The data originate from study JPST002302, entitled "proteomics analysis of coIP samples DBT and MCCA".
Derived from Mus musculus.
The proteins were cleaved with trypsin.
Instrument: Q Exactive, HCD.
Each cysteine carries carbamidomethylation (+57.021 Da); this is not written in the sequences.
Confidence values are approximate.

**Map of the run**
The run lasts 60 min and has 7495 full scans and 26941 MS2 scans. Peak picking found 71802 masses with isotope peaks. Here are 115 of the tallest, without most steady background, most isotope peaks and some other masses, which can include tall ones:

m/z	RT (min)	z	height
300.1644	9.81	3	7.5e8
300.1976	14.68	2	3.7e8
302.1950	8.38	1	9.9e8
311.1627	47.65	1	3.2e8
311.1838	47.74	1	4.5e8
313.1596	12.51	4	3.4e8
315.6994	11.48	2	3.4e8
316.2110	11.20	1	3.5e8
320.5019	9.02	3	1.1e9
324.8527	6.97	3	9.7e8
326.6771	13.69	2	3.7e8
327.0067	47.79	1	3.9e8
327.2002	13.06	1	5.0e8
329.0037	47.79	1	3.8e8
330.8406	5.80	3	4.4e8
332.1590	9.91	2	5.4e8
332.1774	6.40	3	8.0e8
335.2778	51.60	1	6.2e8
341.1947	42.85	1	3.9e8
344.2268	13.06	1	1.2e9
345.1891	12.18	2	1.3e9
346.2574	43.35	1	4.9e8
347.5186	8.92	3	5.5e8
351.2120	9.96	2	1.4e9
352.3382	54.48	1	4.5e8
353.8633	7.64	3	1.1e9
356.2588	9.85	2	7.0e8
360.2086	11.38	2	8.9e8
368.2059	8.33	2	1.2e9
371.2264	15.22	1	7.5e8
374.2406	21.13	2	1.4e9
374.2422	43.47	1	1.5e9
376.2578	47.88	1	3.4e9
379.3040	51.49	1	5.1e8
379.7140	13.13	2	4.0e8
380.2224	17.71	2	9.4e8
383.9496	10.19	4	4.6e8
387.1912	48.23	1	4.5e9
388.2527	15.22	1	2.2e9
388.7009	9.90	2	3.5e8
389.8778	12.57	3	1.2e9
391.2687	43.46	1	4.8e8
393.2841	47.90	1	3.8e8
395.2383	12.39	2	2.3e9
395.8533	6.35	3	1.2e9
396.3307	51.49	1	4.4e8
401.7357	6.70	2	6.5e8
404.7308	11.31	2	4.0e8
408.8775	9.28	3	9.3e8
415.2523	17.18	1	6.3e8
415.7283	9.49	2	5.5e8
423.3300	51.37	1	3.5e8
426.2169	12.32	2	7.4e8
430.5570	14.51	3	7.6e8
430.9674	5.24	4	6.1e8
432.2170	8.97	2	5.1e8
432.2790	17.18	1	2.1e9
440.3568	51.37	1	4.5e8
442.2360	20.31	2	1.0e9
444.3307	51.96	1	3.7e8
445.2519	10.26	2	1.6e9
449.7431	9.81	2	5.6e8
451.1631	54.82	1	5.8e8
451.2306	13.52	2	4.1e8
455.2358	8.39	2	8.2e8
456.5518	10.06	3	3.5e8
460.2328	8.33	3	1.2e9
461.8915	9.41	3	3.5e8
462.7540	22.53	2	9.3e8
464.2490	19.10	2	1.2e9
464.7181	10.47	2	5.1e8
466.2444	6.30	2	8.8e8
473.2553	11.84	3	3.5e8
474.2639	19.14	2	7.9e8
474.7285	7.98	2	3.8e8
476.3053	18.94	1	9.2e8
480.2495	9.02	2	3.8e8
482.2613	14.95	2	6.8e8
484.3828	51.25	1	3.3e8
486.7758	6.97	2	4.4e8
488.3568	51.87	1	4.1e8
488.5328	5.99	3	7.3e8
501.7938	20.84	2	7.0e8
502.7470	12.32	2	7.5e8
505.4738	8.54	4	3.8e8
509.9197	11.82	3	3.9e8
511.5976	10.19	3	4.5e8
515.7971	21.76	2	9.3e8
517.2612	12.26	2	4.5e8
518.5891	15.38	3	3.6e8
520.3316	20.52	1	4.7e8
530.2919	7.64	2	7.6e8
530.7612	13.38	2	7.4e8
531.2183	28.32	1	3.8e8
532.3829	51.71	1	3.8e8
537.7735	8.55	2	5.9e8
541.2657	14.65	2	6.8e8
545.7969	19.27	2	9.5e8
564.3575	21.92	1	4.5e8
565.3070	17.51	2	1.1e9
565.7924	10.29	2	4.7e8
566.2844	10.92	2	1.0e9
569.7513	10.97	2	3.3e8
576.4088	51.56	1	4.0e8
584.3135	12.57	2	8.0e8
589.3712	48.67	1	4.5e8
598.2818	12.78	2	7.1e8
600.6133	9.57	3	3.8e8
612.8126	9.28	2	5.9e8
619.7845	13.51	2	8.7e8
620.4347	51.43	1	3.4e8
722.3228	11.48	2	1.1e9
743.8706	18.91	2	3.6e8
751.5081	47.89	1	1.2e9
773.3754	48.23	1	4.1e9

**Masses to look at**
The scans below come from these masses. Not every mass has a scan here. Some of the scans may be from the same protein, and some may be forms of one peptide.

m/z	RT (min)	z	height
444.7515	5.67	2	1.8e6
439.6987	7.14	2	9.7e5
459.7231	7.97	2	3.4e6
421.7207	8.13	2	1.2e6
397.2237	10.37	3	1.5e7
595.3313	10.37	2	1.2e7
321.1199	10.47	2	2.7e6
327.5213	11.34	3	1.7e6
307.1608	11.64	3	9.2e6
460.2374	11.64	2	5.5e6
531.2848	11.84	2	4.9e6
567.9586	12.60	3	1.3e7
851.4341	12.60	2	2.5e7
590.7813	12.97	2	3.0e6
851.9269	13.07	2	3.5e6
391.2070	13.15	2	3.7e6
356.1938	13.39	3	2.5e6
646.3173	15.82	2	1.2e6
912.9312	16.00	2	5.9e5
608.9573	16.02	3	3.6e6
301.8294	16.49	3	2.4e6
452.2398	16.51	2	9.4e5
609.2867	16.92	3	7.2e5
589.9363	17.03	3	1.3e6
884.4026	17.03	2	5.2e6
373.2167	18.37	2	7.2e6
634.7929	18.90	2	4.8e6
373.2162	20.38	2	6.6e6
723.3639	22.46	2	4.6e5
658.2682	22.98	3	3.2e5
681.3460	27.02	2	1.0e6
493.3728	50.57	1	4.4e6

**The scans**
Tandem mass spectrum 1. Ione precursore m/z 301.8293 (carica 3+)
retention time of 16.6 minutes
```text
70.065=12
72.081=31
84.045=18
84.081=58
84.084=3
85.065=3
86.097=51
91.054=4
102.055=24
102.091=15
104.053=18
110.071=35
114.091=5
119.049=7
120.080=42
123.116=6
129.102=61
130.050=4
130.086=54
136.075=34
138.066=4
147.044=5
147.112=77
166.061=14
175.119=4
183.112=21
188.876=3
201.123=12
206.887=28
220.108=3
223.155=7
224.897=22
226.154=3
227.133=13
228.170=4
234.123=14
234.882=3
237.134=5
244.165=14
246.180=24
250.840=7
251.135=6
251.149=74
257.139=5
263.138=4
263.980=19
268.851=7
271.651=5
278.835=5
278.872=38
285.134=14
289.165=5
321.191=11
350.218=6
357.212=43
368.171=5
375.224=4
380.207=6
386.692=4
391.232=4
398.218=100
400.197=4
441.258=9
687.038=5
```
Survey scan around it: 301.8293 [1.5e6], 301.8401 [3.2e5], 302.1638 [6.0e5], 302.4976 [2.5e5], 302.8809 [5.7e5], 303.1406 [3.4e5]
Peak assignments:
immonium V 72.081
immonium E-H2O 84.045
immonium K-NH3 84.081
immonium L/I 86.097
immonium E 102.055
immonium M 104.053
immonium H 110.071
immonium F 120.080
y1-H2O 129.102
y1-NH3 130.086
y1 147.112
a2 223.155
y2-H2O 228.170
y2 246.180
b2 251.149
internal-HF-CO 257.139
internal-HF 285.134
y3-H2O 357.212
y3 375.224
b3-H2O 380.207
y6-H2O++ 386.692
b3 398.218
Sequence: LHFMEVK
Estimated probability: 90%
From: Myosin-binding protein C, cardiac-type (Mybpc3, O70468)

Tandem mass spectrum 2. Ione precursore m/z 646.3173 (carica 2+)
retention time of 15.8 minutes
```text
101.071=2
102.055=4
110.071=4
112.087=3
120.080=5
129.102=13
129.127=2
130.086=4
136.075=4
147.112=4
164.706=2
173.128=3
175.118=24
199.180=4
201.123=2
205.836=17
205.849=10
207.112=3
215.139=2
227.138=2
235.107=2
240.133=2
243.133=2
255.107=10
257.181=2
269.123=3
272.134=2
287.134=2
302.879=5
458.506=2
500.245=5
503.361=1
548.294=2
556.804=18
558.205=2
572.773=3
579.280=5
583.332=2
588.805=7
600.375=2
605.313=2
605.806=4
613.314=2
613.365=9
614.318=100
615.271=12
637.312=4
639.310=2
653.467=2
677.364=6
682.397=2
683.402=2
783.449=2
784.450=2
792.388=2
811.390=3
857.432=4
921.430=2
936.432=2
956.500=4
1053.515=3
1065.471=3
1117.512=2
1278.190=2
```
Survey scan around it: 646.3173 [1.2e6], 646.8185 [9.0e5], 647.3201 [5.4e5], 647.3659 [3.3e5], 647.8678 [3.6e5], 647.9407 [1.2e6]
Peak assignments:
immonium E 102.055
immonium R-NH3 112.087
y1 175.118
b2-NH3 255.107
b2 272.134
y2-NH3 287.134
b4 500.245
y9-CH4SO++ 556.804
y9++ 588.805
y5-CH4SO 613.365
prec-CH4SO++ 614.318
b5 615.271
prec-H2O++ 637.312
y5 677.364
y6 792.388
b7-CH4SO 811.390
y7-CH4SO 857.432
y7 921.430
y8-CH4SO 956.500
b9-CH4SO 1053.515
b9 1117.512
Sequence: DRVEDLM[Oxidation]LER
Estimated probability: 99%
From: Laminin subunit beta-1 (Lamb1, P02469)

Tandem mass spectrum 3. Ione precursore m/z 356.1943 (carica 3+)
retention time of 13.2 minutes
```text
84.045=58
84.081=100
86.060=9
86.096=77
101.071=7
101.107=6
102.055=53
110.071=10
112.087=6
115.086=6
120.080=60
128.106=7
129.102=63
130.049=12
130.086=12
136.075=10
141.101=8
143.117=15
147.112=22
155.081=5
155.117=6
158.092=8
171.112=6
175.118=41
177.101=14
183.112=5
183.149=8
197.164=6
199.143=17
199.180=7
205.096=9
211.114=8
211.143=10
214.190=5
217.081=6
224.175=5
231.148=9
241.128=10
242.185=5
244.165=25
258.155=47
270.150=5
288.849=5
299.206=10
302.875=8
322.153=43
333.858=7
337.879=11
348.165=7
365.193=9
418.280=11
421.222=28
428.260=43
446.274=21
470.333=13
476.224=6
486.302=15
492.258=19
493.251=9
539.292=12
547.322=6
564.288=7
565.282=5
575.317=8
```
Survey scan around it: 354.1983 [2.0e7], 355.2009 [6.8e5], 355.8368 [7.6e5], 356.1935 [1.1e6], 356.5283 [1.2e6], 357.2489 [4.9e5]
Peak assignments:
immonium E-H2O 84.045
immonium K-NH3 84.081
immonium L/I 86.096
a1 101.107
immonium E 102.055
immonium R-NH3 112.087
immonium F 120.080
b3-H2O++ 141.101
y1-NH3 158.092
y1 175.118
y3++ 211.114
a2 214.190
b2-H2O 224.175
b2 242.185
y2-CH4SO 258.155
b3 299.206
y2 322.153
a4 418.280
y3 421.222
b4-H2O 428.260
b4 446.274
y4 492.258
a5 547.322
b5 575.317
Sequence: KIGFEAVM[Oxidation]R
Estimated probability: 99%
From: SEC24 homolog B, COPII coat complex component (Sec24b, Q80ZX0)

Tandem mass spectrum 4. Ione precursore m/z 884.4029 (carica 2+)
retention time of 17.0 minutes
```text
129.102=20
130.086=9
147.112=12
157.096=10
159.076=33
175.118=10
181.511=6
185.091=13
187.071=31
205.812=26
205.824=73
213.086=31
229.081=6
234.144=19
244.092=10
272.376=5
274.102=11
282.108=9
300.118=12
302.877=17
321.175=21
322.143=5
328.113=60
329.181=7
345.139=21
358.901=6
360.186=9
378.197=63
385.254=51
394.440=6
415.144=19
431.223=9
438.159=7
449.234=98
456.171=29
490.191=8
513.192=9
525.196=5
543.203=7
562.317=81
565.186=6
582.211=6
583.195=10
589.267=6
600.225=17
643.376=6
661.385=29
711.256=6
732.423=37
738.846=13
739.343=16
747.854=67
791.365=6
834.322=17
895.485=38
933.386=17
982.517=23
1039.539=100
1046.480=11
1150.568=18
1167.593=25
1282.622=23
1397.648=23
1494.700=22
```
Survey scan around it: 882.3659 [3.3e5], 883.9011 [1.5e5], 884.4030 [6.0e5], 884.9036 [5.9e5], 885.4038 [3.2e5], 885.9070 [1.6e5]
Peak assignments:
y1-H2O 129.102
y1-NH3 130.086
y1 147.112
internal-SP-CO 157.096
a2 159.076
internal-SP 185.091
b2 187.071
internal-PD 213.086
y2 234.144
internal-DQ 244.092
b3 274.102
internal-SPD-H2O 282.108
internal-SPD 300.118
y3 321.175
internal-PDD 328.113
internal-IAGS 329.181
y4-H2O 360.186
y4 378.197
internal-SPDD 415.144
y5-H2O 431.223
y5 449.234
internal-PDDQ 456.171
internal-PDDQG 513.192
y6 562.317
b6-H2O 583.195
internal-PDDQGS 600.225
y7-H2O 643.376
y7 661.385
b7-H2O 711.256
y8 732.423
y15-H2O++ 738.846
y15-NH3++ 739.343
y15++ 747.854
y16++ 791.365
y9 895.485
y10 982.517
y11 1039.539
y12-NH3 1150.568
y12 1167.593
y13 1282.622
y14 1397.648
y15 1494.700
Sequence: DASPDDQGSYAVIAGSSK
Estimated probability: 99%
From: Myosin-binding protein C, cardiac-type (Mybpc3, O70468)

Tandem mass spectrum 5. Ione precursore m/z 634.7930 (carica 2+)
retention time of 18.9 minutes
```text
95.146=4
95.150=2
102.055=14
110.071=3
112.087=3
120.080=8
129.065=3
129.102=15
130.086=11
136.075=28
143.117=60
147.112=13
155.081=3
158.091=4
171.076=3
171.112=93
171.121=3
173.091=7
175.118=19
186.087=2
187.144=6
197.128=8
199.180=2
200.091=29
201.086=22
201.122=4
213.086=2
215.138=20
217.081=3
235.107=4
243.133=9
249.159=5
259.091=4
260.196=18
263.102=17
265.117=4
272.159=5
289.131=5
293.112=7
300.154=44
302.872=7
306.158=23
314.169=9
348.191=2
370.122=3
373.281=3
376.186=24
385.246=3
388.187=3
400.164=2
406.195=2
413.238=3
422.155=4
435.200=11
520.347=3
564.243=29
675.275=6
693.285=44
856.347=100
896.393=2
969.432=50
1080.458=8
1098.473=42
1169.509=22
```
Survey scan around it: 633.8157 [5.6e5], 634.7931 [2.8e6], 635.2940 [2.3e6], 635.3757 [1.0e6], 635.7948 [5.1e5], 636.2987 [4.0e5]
Peak assignments:
immonium E 102.055
immonium R-NH3 112.087
immonium Y 136.075
a2 143.117
y1-NH3 158.091
b2 171.112
internal-AE-CO 173.091
y1 175.118
internal-AE 201.086
internal-EL-CO 215.138
internal-EL 243.133
internal-EE 259.091
internal-YE-CO 265.117
a3 272.159
y2-NH3 289.131
internal-YE 293.112
b3 300.154
y2 306.158
internal-AEL 314.169
a4 385.246
internal-ELY-H2O 388.187
internal-ELY 406.195
b4 413.238
internal-YEE 422.155
y3 435.200
y4 564.243
y5-H2O 675.275
y5 693.285
y6 856.347
y7 969.432
y8-H2O 1080.458
y8 1098.473
y9 1169.509
Sequence: VAELYEEEMR
Estimated probability: 99%
From: Desmin (Des, P31001)

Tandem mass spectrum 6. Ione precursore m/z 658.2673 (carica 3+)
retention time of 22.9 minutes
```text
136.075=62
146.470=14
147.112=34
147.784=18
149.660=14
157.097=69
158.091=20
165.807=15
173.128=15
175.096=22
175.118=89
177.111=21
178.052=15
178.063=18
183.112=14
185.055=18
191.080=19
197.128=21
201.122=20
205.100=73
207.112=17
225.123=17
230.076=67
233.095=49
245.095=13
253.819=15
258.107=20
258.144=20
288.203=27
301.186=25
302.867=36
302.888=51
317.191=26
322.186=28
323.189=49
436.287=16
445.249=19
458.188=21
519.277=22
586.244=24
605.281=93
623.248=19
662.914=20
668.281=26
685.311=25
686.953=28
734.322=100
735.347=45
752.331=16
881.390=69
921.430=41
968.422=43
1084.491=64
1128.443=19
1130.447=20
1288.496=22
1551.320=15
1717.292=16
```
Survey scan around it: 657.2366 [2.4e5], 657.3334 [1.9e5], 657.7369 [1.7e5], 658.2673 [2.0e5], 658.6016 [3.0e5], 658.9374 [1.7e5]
Peak assignments:
y1-NH3 158.091
y1 175.118
b2 230.076
y3 317.191
y4 445.249
b4 458.188
b5 586.244
y5 605.281
b6-NH3 668.281
b6 685.311
y6 734.322
y7 881.390
y8 968.422
y9 1128.443
Sequence: NN[Deamidated]VEQVCCSFECQAAR
Estimated probability: 70%
Alternative assignments: N[Deamidated]NVEQVCCSFECQAAR (25%)
Positional isomers that this scan does not fully resolve.
From: Collagen alpha-1(VI) chain (Col6a1, Q04857)

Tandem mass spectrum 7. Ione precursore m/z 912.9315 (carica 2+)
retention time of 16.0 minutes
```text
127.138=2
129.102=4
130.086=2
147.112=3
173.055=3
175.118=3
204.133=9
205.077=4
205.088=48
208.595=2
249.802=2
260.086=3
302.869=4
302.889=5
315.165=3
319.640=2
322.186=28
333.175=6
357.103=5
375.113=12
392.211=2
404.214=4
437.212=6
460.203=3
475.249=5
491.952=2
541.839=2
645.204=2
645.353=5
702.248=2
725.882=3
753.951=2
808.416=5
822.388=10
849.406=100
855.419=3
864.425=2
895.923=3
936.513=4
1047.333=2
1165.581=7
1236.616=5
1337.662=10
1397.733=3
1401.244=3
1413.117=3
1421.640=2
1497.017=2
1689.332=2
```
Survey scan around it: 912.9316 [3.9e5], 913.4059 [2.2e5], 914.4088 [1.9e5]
Peak assignments:
y1-H2O 129.102
y1-NH3 130.086
y1 147.112
b2 173.055
y2 204.133
b3 260.086
y3-H2O 315.165
y3 333.175
b4-H2O 357.103
b4 375.113
y4 404.214
y5 475.249
y7 645.353
y14++ 725.882
y8 808.416
y17++ 855.419
y9 936.513
y11 1165.581
y12 1236.616
y13 1337.662
b14 1421.640
Sequence: DGSDITANDKYGLAAEGK
Estimated probability: 99%
From: Myosin-binding protein C, cardiac-type (Mybpc3, O70468)

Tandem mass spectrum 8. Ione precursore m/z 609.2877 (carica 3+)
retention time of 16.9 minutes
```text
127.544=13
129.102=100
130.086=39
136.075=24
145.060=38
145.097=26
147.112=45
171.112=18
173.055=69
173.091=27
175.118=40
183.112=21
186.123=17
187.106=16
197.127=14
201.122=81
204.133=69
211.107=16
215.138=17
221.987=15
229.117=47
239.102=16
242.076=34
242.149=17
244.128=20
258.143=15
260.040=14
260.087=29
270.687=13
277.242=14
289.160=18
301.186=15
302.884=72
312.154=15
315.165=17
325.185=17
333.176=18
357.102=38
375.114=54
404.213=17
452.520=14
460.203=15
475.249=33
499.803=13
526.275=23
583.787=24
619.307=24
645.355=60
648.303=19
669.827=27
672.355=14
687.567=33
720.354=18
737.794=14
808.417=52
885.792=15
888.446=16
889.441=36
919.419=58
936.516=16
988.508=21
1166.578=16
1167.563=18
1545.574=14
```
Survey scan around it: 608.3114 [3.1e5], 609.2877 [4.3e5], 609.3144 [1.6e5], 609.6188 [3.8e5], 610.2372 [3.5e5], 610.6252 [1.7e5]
Relative to scan 7, the neutral mass is about 0.99 Da heavier. Recurring here: scan 7's y1, y2, y3, y4, y5, y7, y8 and y9.
Peak assignments:
y1-H2O 129.102
y1-NH3 130.086
immonium Y 136.075
a2 145.060
internal-TA-CO 145.097
y1 147.112
internal-GL 171.112
b2 173.055
internal-TA 173.091
y2-H2O 186.123
y2-NH3 187.106
internal-IT-H2O 197.127
internal-DI-CO 201.122
y2 204.133
internal-IT 215.138
internal-DI 229.117
b3-H2O 242.076
internal-GLA 242.149
internal-DK 244.128
b3 260.087
y3-H2O 315.165
y3 333.176
b4-H2O 357.102
b4 375.114
y4 404.213
y5 475.249
y10++ 526.275
y11++ 583.787
y12++ 619.307
y7 645.355
y13++ 669.827
y8 808.417
y9 936.516
Sequence: DGSDITAN[Deamidated]DKYGLAAEGK
Estimated probability: 98%
From: Myosin-binding protein C, cardiac-type (Mybpc3, O70468)

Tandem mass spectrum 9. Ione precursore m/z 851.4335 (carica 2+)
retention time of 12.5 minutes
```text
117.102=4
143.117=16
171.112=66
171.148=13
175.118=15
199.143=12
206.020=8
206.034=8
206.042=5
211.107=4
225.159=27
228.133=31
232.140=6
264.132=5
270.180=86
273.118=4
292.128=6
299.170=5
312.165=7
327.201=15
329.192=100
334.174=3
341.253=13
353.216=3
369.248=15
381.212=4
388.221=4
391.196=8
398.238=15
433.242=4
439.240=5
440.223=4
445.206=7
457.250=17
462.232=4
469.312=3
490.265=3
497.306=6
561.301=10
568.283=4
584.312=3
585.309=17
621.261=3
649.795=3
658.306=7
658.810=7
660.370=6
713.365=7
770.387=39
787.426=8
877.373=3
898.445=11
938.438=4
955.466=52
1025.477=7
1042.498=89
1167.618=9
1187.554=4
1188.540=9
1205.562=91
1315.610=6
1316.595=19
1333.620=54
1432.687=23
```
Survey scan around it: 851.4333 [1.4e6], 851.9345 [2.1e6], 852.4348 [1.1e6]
Peak assignments:
a2 143.117
b2 171.112
internal-VV-CO 171.148
y1 175.118
internal-VV 199.143
internal-VQ 228.133
y2 232.140
internal-QY-CO 264.132
b3 270.180
internal-SGQ 273.118
internal-QY 292.128
y3-NH3 312.165
internal-VVQ 327.201
y3 329.192
a4 341.253
b4 369.248
internal-VQY 391.196
internal-AVVQ 398.238
y4-H2O 439.240
y4-NH3 440.223
y4 457.250
a5 469.312
internal-VVQY 490.265
b5 497.306
y5-NH3 568.283
y5 585.309
y12-H2O++ 658.306
y12-H2O++ isotope 658.810
b6 660.370
y6 713.365
y7 770.387
y8 898.445
y9-NH3 938.438
y9 955.466
y10-NH3 1025.477
y10 1042.498
y11-H2O 1187.554
y11-NH3 1188.540
y11 1205.562
y12-H2O 1315.610
y12-NH3 1316.595
y12 1333.620
y13 1432.687
Sequence: VAVVQYSGQGQQQPGR
Estimated probability: 99%
From: Collagen alpha-1(VI) chain (Col6a1, Q04857)

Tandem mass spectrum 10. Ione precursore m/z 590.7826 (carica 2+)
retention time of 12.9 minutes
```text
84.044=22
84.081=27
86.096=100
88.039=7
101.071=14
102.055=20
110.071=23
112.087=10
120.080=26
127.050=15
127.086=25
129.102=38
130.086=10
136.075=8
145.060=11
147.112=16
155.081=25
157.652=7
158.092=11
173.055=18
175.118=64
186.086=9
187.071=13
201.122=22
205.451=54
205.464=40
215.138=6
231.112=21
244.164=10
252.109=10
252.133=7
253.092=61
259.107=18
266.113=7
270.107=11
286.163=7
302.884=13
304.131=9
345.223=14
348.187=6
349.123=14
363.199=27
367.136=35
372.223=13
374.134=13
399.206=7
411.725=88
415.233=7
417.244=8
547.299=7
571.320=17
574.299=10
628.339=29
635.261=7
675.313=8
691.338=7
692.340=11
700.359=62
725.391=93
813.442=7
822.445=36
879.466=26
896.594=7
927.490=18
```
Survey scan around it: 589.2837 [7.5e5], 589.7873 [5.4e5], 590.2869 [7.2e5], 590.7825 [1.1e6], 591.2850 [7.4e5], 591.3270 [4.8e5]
Peak assignments:
immonium E-H2O 84.044
immonium L/I 86.096
immonium D 88.039
immonium E 102.055
immonium R-NH3 112.087
a2 145.060
y1-NH3 158.092
b2 173.055
y1 175.118
internal-GPP 252.133
y3 345.223
y7++ 363.199
y8++ 411.725
y5 571.320
y6 628.339
y7 725.391
y8 822.445
y9 879.466
Sequence: GDEGPPGPEGLR
Estimated probability: 99%
From: Collagen alpha-1(VI) chain (Col6a1, Q04857)

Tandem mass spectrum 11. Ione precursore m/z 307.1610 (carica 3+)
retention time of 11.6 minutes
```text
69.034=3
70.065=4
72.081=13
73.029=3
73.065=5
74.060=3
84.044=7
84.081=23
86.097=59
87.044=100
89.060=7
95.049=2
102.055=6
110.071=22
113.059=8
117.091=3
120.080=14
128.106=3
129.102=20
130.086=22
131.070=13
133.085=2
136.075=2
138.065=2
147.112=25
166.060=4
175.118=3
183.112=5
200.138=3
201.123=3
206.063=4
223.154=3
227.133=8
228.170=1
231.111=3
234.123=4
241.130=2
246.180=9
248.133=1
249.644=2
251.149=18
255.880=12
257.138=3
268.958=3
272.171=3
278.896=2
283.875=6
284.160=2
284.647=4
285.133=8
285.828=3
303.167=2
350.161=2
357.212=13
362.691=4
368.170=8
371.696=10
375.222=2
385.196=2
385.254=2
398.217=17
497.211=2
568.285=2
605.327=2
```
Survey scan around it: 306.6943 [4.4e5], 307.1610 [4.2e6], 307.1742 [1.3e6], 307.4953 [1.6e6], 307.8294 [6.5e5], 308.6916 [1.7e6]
Compared with scan 1, this peptide measures about 16.00 Da heavier. Recurring here: that scan's b2, b3, y1, y2 and y3.
Peak assignments:
immonium V 72.081
y1++ 74.060
immonium E-H2O 84.044
immonium K-NH3 84.081
immonium L/I 86.097
immonium E 102.055
immonium H 110.071
immonium F 120.080
y1-H2O 129.102
y1-NH3 130.086
y1 147.112
a2 223.154
y2-H2O 228.170
y2 246.180
b2 251.149
prec-CH4SO+++ 285.828
y3-H2O 357.212
y3 375.222
b3 398.217
y5-CH4SO 605.327
Sequence: LHFM[Oxidation]EVK
Estimated probability: 98%
From: Myosin-binding protein C, cardiac-type (Mybpc3, O70468)

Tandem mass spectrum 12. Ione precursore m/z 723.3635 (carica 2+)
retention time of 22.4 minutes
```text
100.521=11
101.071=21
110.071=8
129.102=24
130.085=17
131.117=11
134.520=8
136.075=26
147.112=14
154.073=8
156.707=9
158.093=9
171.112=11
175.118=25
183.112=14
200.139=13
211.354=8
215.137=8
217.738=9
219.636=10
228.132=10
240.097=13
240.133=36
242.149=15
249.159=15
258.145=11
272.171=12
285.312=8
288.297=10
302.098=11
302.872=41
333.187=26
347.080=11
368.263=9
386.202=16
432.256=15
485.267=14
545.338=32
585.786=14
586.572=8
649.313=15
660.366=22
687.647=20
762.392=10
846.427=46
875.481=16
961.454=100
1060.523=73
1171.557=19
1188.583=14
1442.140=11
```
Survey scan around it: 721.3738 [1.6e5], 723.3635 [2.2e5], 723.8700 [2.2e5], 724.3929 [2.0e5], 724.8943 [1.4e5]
Peak assignments:
immonium Q 101.071
y1-NH3 158.093
y1 175.118
internal-QV-CO 200.139
internal-QV 228.132
b3-H2O 240.133
internal-IQ 242.149
b3 258.145
internal-DGE 302.098
y3 333.187
b4 386.202
y4 432.256
b5 485.267
y5 545.338
y11-H2O++ 585.786
y6 660.366
y8 846.427
y9 961.454
y10 1060.523
y11-NH3 1171.557
y11 1188.583
Sequence: GSIQVDGEDLVTGR
Estimated probability: 99%
From: Basement membrane-specific heparan sulfate proteoglycan core protein (Hspg2, Q05793)

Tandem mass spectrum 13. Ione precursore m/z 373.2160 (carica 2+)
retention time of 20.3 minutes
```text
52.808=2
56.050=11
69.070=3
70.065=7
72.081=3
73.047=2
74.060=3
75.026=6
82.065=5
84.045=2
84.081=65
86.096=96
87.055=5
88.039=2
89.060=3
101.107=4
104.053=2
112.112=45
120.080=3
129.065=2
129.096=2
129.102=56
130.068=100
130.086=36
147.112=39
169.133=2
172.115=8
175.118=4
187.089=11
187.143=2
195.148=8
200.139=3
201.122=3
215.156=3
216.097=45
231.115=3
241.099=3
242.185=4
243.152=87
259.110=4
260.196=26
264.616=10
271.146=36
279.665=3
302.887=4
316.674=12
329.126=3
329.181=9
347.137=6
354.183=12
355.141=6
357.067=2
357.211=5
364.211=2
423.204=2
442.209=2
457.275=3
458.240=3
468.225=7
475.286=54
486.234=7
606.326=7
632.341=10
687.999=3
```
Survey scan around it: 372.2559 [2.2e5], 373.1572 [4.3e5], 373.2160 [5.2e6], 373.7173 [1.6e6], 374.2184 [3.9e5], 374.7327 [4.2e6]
Peak assignments:
immonium P 70.065
immonium K-NH3 84.081
immonium L/I 86.096
immonium K 101.107
immonium F 120.080
internal-GA 129.065
y1-H2O 129.102
y1-NH3 130.086
y1 147.112
y4-NH3++ 201.122
internal-GAS 216.097
y2-H2O 242.185
a2 243.152
y2 260.196
b2 271.146
internal-GASL 329.181
prec-H2O++ 364.211
y5-H2O 457.275
a5 458.240
b5-H2O 468.225
y5 475.286
b5 486.234
Sequence: [Delta:H(2)C(2)]-FPGASLK
Estimated probability: 75%
From: Isoleucine--tRNA ligase, cytoplasmic (Iars1, Q8BU30), if the peptide is right

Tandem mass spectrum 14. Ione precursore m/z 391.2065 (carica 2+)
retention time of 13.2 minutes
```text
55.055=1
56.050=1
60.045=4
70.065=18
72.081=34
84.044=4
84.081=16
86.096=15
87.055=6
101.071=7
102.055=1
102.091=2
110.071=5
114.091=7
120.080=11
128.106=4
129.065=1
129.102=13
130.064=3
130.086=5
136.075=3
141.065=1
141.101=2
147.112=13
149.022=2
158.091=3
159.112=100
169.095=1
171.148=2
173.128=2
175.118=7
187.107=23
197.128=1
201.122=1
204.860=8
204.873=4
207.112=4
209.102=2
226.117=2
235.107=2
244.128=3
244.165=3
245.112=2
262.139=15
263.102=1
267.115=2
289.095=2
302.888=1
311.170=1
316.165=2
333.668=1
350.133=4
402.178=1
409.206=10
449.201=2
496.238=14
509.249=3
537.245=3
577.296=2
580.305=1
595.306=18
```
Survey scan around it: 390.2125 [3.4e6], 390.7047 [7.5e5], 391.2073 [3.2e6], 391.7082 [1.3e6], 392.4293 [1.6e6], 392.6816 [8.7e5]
Peak assignments:
a1 60.045
immonium V 72.081
immonium K-NH3 84.081
immonium F 120.080
y1-H2O 129.102
y1-NH3 130.086
y1 147.112
a2 159.112
b2-H2O 169.095
b2 187.107
internal-SF-CO 207.112
internal-SF 235.107
y2-H2O 244.128
y2-NH3 245.112
y2 262.139
internal-FD 263.102
internal-SFD 350.133
y3 409.206
internal-VSFD 449.201
y4 496.238
y5-H2O 577.296
y5 595.306
Sequence: SVVSFDK
Estimated probability: 99%
From: Scaffold attachment factor B1 (Safb, D3YXK2)

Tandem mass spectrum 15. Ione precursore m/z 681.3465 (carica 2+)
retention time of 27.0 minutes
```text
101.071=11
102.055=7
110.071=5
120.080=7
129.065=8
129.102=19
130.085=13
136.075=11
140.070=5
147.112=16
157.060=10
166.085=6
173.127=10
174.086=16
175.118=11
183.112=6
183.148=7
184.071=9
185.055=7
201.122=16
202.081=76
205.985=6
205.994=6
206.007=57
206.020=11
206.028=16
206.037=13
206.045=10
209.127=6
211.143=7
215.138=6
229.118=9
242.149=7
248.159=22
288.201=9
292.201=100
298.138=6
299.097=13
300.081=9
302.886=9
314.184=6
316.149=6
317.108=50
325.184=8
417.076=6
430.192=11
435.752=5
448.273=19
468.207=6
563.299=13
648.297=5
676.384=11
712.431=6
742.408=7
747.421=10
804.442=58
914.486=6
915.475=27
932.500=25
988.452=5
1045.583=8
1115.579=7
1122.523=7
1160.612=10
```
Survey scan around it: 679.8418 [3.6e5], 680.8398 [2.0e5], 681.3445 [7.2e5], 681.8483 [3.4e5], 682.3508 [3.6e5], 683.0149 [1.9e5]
Peak assignments:
immonium Q 101.071
internal-GA 129.065
y1-H2O 129.102
y1-NH3 130.085
y1 147.112
internal-SI-CO 173.127
a2 174.086
internal-SI-H2O 183.112
b2-H2O 184.071
b2-NH3 185.055
internal-SI 201.122
b2 202.081
internal-IT 215.138
internal-DI 229.118
internal-IQ 242.149
y2 248.159
internal-SDI-H2O 298.138
b3-H2O 299.097
b3-NH3 300.081
internal-SDI 316.149
b3 317.108
b4 430.192
y4 448.273
y5 563.299
y6 676.384
y7 747.421
y8 804.442
y9-H2O 914.486
y9-NH3 915.475
y9 932.500
y10 1045.583
y11 1160.612
Sequence: NSDIQGALDSITK
Estimated probability: 99%
From: Laminin subunit beta-1 (Lamb1, P02469)

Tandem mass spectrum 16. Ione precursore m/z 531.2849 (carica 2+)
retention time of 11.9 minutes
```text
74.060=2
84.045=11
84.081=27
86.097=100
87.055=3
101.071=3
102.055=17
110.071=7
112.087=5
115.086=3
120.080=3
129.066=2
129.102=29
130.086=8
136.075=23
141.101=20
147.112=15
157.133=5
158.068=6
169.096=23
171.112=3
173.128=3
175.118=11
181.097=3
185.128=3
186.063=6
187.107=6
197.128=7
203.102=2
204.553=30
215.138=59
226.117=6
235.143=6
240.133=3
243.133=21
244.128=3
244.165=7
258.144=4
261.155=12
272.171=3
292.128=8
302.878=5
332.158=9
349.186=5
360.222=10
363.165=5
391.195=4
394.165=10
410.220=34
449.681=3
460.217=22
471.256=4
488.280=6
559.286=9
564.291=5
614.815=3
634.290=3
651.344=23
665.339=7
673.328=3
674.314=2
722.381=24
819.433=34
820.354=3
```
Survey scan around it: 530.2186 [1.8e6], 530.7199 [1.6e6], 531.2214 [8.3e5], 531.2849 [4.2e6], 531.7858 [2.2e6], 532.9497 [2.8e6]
Peak assignments:
immonium E-H2O 84.045
immonium K-NH3 84.081
immonium L/I 86.097
immonium N 87.055
immonium Q 101.071
immonium E 102.055
y1-H2O 129.102
y1-NH3 130.086
immonium Y 136.075
internal-PA-CO 141.101
y1 147.112
internal-PA 169.096
a2 215.138
b2 243.133
y2-NH3 244.128
y2 261.155
internal-YQ 292.128
internal-PAY 332.158
y3 360.222
internal-AYQ 363.165
internal-YQV 391.195
y7++ 410.220
internal-PAYQ 460.217
y4-NH3 471.256
y4 488.280
internal-PAYQV 559.286
y5 651.344
internal-PAYQVN 673.328
y6 722.381
y7 819.433
Sequence: LEPAYQVNK
Estimated probability: 99%
From: Myosin-binding protein C, cardiac-type (Mybpc3, O70468)

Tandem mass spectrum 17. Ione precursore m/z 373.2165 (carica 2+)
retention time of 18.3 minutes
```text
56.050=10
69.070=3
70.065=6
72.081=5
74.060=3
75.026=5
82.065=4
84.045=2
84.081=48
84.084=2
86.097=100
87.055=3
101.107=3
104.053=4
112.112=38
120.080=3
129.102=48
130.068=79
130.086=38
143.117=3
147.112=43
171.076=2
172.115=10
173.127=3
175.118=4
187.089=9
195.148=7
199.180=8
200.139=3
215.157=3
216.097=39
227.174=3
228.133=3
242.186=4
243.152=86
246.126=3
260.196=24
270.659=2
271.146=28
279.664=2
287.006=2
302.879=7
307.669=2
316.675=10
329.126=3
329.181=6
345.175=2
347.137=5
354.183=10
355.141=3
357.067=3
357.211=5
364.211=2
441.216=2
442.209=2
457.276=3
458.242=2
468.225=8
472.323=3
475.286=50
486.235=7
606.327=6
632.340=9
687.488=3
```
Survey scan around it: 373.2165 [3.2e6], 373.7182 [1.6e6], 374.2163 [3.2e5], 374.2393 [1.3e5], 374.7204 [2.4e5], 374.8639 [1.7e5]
Peak assignments:
immonium P 70.065
immonium K-NH3 84.081
immonium L/I 86.097
immonium K 101.107
immonium M 104.053
y1-H2O 129.102
y1-NH3 130.086
y1 147.112
y2-H2O 242.186
y2 260.196
y6-H2O++ 307.669
y6++ 316.675
prec-H2O++ 364.211
a5 458.242
b5-H2O 468.225
b5 486.235
y6 632.340
Sequence: LPMGSIK
Estimated probability: 45%
Alternative assignments: [Delta:H(2)C(2)]-FPGASLK (10%)
More than one sequence is compatible with the scan.

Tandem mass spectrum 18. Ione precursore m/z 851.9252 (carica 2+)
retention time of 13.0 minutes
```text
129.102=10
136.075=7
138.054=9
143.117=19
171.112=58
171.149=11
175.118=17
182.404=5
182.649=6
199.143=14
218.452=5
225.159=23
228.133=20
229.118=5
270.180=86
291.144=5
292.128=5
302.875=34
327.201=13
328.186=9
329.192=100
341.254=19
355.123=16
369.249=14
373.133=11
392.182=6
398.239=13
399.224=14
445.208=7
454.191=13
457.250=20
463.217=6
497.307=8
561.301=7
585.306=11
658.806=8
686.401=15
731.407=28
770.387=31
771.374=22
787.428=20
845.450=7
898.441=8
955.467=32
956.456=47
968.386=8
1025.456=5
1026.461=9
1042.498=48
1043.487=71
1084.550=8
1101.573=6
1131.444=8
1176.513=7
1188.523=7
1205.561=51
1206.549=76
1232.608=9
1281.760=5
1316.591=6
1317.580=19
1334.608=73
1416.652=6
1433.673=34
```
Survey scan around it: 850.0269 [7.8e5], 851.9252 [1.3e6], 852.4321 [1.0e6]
Peak assignments:
immonium Y 136.075
a2 143.117
b2 171.112
internal-VV-CO 171.149
y1 175.118
internal-VV 199.143
internal-VQ 228.133
b3 270.180
internal-QY 292.128
internal-VVQ 327.201
y3 329.192
a4 341.254
b4 369.249
internal-AVVQ 398.239
y4 457.250
b5 497.307
y5 585.306
y12-H2O++ 658.806
y7 771.374
y9 956.456
y10-NH3 1026.461
y10 1043.487
y11-H2O 1188.523
y11 1206.549
y12-H2O 1316.591
y12-NH3 1317.580
y12 1334.608
y13-NH3 1416.652
y13 1433.673
Sequence: VAVVQYSGQGQ[Deamidated]QQPGR
Estimated probability: 20%
Alternative assignments: VAVVQYSGQ[Deamidated]GQQQPGR (20%)
Positional isomers that this scan does not fully resolve.
From: Collagen alpha-1(VI) chain (Col6a1, Q04857), if the peptide is right

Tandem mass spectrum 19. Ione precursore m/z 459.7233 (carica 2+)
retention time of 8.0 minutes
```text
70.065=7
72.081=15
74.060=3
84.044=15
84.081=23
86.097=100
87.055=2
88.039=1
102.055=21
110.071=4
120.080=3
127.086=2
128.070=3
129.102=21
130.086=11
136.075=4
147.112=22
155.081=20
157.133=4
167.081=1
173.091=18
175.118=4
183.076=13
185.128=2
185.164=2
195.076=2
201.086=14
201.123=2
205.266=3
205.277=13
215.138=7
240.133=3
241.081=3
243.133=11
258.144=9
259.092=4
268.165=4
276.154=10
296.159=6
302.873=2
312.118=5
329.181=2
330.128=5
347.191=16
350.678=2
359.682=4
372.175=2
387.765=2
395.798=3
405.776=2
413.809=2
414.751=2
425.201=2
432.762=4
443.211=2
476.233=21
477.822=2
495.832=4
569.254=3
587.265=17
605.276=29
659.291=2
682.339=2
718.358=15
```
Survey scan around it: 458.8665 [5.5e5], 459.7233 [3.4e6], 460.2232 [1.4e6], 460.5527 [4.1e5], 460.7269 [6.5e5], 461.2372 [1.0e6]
Peak assignments:
immonium E-H2O 84.044
immonium K-NH3 84.081
immonium L/I 86.097
a1 102.055
y1-H2O 129.102
y1-NH3 130.086
y1 147.112
internal-AL-CO 157.133
a2 173.091
b2-H2O 183.076
internal-AL 185.128
b2 201.086
internal-LE-CO 215.138
internal-EE-H2O 241.081
internal-LE 243.133
y2-H2O 258.144
internal-EE 259.092
y2 276.154
b3-H2O 296.159
internal-EEA-H2O 312.118
y3-H2O 329.181
internal-EEA 330.128
y3 347.191
y6-H2O++ 350.678
y6++ 359.682
internal-LEE 372.175
b4-H2O 425.201
b4 443.211
y4 476.233
y5-H2O 587.265
y5 605.276
y6 718.358
Sequence: EALEEAEK
Estimated probability: 99%
From: Laminin subunit beta-1 (Lamb1, P02469)

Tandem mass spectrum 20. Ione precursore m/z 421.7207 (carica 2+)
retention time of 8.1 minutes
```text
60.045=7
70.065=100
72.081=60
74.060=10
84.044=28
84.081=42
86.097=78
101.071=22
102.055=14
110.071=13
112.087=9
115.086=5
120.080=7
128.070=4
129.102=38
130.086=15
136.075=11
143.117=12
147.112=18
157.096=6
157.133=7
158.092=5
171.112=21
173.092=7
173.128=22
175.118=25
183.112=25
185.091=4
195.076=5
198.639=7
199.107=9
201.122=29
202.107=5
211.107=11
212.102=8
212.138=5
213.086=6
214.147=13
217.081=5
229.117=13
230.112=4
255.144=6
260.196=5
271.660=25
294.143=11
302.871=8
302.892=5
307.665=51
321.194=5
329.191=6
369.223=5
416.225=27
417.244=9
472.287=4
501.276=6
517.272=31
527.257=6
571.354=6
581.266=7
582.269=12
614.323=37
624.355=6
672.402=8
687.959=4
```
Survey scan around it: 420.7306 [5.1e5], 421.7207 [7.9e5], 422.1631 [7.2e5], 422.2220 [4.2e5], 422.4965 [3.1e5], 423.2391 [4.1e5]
Peak assignments:
immonium S 60.045
immonium P 70.065
immonium T 74.060
immonium L/I 86.097
immonium R-NH3 112.087
y1-NH3 158.092
internal-PT-CO 171.112
y1 175.118
internal-DP-CO 185.091
internal-PT 199.107
a2 201.122
b2-H2O 211.107
internal-DP 213.086
b2 229.117
y2-NH3 255.144
y6++ 307.665
y3 329.191
y4 416.225
y5 517.272
y6 614.323
Sequence: LDPTSGPR
Estimated probability: 98%
From: LIM domain only 7 (Lmo7, A0AAQ4VMW3)

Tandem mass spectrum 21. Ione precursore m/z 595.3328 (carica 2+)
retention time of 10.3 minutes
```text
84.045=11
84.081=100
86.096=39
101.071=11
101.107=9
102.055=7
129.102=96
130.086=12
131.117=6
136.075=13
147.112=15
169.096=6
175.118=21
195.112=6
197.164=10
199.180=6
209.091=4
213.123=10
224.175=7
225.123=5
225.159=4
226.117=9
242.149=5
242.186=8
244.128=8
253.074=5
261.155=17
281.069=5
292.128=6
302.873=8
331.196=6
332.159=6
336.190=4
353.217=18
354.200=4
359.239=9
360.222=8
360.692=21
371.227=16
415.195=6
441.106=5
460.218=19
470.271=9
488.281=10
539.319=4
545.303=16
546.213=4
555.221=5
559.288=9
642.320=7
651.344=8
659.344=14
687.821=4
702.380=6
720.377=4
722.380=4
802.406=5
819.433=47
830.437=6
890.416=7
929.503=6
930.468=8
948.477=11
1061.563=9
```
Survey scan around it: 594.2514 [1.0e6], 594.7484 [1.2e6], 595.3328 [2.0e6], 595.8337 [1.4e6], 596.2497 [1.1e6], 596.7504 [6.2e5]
Relative to scan 16, the neutral mass is about 128.10 Da heavier. The peaks in common include that scan's y1, y2, y3, y4, y5, y6 and y7. Moved by the same mass: scan 16's b2 to 371.227 (b3 here).
Peak assignments:
immonium E-H2O 84.045
immonium K-NH3 84.081
immonium L/I 86.096
immonium Q 101.071
a1 101.107
immonium E 102.055
y1-H2O 129.102
y1-NH3 130.086
immonium Y 136.075
y1 147.112
b2-H2O 224.175
b2-NH3 225.159
b2 242.186
y2-NH3 244.128
y2 261.155
internal-PAY 332.159
b3-H2O 353.217
b3-NH3 354.200
y3 360.222
b3 371.227
internal-PAYQ 460.218
y4-H2O 470.271
y4 488.281
b5 539.319
internal-PAYQV 559.288
y5 651.344
b6 702.380
y6 722.380
y7-NH3 802.406
y7 819.433
b7 830.437
b8 929.503
y8-H2O 930.468
y8 948.477
y9 1061.563
Sequence: KLEPAYQVNK
Estimated probability: 99%
From: Myosin-binding protein C, cardiac-type (Mybpc3, O70468)

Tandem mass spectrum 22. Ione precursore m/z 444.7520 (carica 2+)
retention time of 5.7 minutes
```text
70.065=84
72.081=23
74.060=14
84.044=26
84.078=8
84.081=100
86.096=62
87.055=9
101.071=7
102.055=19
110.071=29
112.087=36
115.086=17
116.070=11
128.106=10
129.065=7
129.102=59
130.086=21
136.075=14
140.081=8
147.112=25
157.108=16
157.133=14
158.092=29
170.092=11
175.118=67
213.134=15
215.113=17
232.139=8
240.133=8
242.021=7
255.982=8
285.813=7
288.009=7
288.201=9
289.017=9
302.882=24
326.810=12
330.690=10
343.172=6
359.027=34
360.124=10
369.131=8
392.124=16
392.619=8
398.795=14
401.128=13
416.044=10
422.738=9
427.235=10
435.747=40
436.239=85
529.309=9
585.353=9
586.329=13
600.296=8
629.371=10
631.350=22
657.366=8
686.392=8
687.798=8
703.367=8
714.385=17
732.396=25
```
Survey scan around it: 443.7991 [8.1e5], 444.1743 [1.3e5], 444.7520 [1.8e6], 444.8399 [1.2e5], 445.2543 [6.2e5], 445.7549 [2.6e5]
Peak assignments:
immonium T 74.060
immonium L/I 86.096
immonium R-NH3 112.087
y1-H2O 157.108
y1-NH3 158.092
y1 175.118
y2-NH3 215.113
y2 232.139
y4-NH3 343.172
prec-H2O++ 435.747
prec-NH3++ 436.239
b5 529.309
b6 586.329
a7 629.371
y7 631.350
b7 657.366
a8 686.392
b8 714.385
y8 732.396
Sequence: RTSLAGAGR
Estimated probability: 99%
From: Myosin-binding protein C, cardiac-type (Mybpc3, O70468)

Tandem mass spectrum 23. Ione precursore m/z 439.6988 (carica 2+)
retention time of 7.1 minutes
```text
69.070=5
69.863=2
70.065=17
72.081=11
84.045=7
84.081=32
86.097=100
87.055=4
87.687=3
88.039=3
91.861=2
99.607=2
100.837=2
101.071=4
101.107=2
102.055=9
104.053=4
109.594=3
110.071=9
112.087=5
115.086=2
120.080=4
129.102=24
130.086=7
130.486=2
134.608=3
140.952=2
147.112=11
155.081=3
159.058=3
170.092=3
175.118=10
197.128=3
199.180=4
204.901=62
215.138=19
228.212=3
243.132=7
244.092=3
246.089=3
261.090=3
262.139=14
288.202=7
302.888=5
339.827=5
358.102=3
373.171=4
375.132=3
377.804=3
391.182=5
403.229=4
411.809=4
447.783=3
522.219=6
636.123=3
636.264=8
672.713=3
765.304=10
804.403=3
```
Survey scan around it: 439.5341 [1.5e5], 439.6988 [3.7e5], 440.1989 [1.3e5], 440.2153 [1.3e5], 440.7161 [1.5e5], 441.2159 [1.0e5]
Peak assignments:
immonium E-H2O 84.045
immonium K-NH3 84.081
immonium L/I 86.097
immonium N 87.055
immonium D 88.039
immonium K 101.107
immonium E 102.055
immonium M 104.053
y1-H2O 129.102
y1-NH3 130.086
y1 147.112
a2 215.138
b2 243.132
y2 262.139
y3-H2O 373.171
internal-ENM 375.132
y3 391.182
y4 522.219
y5 636.264
y6 765.304
Sequence: IENMEDK
Estimated probability: 99%
From: Myosin-binding protein C, cardiac-type (Mybpc3, O70468)

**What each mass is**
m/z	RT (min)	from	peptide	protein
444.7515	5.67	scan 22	RTSLAGAGR	Mybpc3
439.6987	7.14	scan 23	IENMEDK	Mybpc3
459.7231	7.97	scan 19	EALEEAEK	Lamb1
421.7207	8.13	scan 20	LDPTSGPR	Lmo7
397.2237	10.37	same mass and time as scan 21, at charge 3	KLEPAYQVNK	Mybpc3
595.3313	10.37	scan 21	KLEPAYQVNK	Mybpc3
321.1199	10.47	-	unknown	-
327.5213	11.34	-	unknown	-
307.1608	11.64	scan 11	LHFM[Oxidation]EVK	Mybpc3
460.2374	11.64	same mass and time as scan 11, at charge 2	LHFM[Oxidation]EVK	Mybpc3
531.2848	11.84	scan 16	LEPAYQVNK	Mybpc3
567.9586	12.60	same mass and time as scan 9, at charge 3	VAVVQYSGQGQQQPGR	Col6a1
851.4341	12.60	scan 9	VAVVQYSGQGQQQPGR	Col6a1
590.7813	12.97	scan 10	GDEGPPGPEGLR	Col6a1
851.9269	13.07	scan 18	VAVVQYSGQGQ[Deamidated]QQPGR (only a guess)	Col6a1, if the peptide is right
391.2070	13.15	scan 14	SVVSFDK	Safb
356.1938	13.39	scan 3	KIGFEAVM[Oxidation]R	Sec24b
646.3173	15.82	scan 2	DRVEDLM[Oxidation]LER	Lamb1
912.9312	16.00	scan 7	DGSDITANDKYGLAAEGK	Mybpc3
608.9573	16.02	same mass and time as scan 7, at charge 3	DGSDITANDKYGLAAEGK	Mybpc3
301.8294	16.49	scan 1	LHFMEVK	Mybpc3
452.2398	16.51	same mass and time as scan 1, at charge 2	LHFMEVK	Mybpc3
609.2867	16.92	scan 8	DGSDITAN[Deamidated]DKYGLAAEGK	Mybpc3
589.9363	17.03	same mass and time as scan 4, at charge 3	DASPDDQGSYAVIAGSSK	Mybpc3
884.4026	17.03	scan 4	DASPDDQGSYAVIAGSSK	Mybpc3
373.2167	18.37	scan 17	LPMGSIK (only a guess)	-
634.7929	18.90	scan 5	VAELYEEEMR	Des
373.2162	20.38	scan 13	[Delta:H(2)C(2)]-FPGASLK (uncertain)	Iars1, if the peptide is right
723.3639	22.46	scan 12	GSIQVDGEDLVTGR	Hspg2
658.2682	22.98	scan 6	NN[Deamidated]VEQVCCSFECQAAR (site uncertain)	Col6a1
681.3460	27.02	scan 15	NSDIQGALDSITK	Lamb1
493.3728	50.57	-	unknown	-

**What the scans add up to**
- Scans 1, 4, 7, 8, 11, 16, 21, 22 and 23: 7 peptides of Myosin-binding protein C, cardiac-type (Mybpc3, O70468). These scans cover residues 45-62, 70-87, 271-279, 364-373, 625-631 and 1045-1051 of its 1270 residues.
- Scans 2, 15 and 19: 3 peptides of Laminin subunit beta-1 (Lamb1, P02469). These scans cover residues 1311-1323, 1354-1363 and 1597-1604 of its 1786 residues.
- Scans 6, 9 and 10: 3 peptides of Collagen alpha-1(VI) chain (Col6a1, Q04857). These scans cover residues 240-255, 478-489 and 870-885 of its 1025 residues. Scan 18 may belong here too.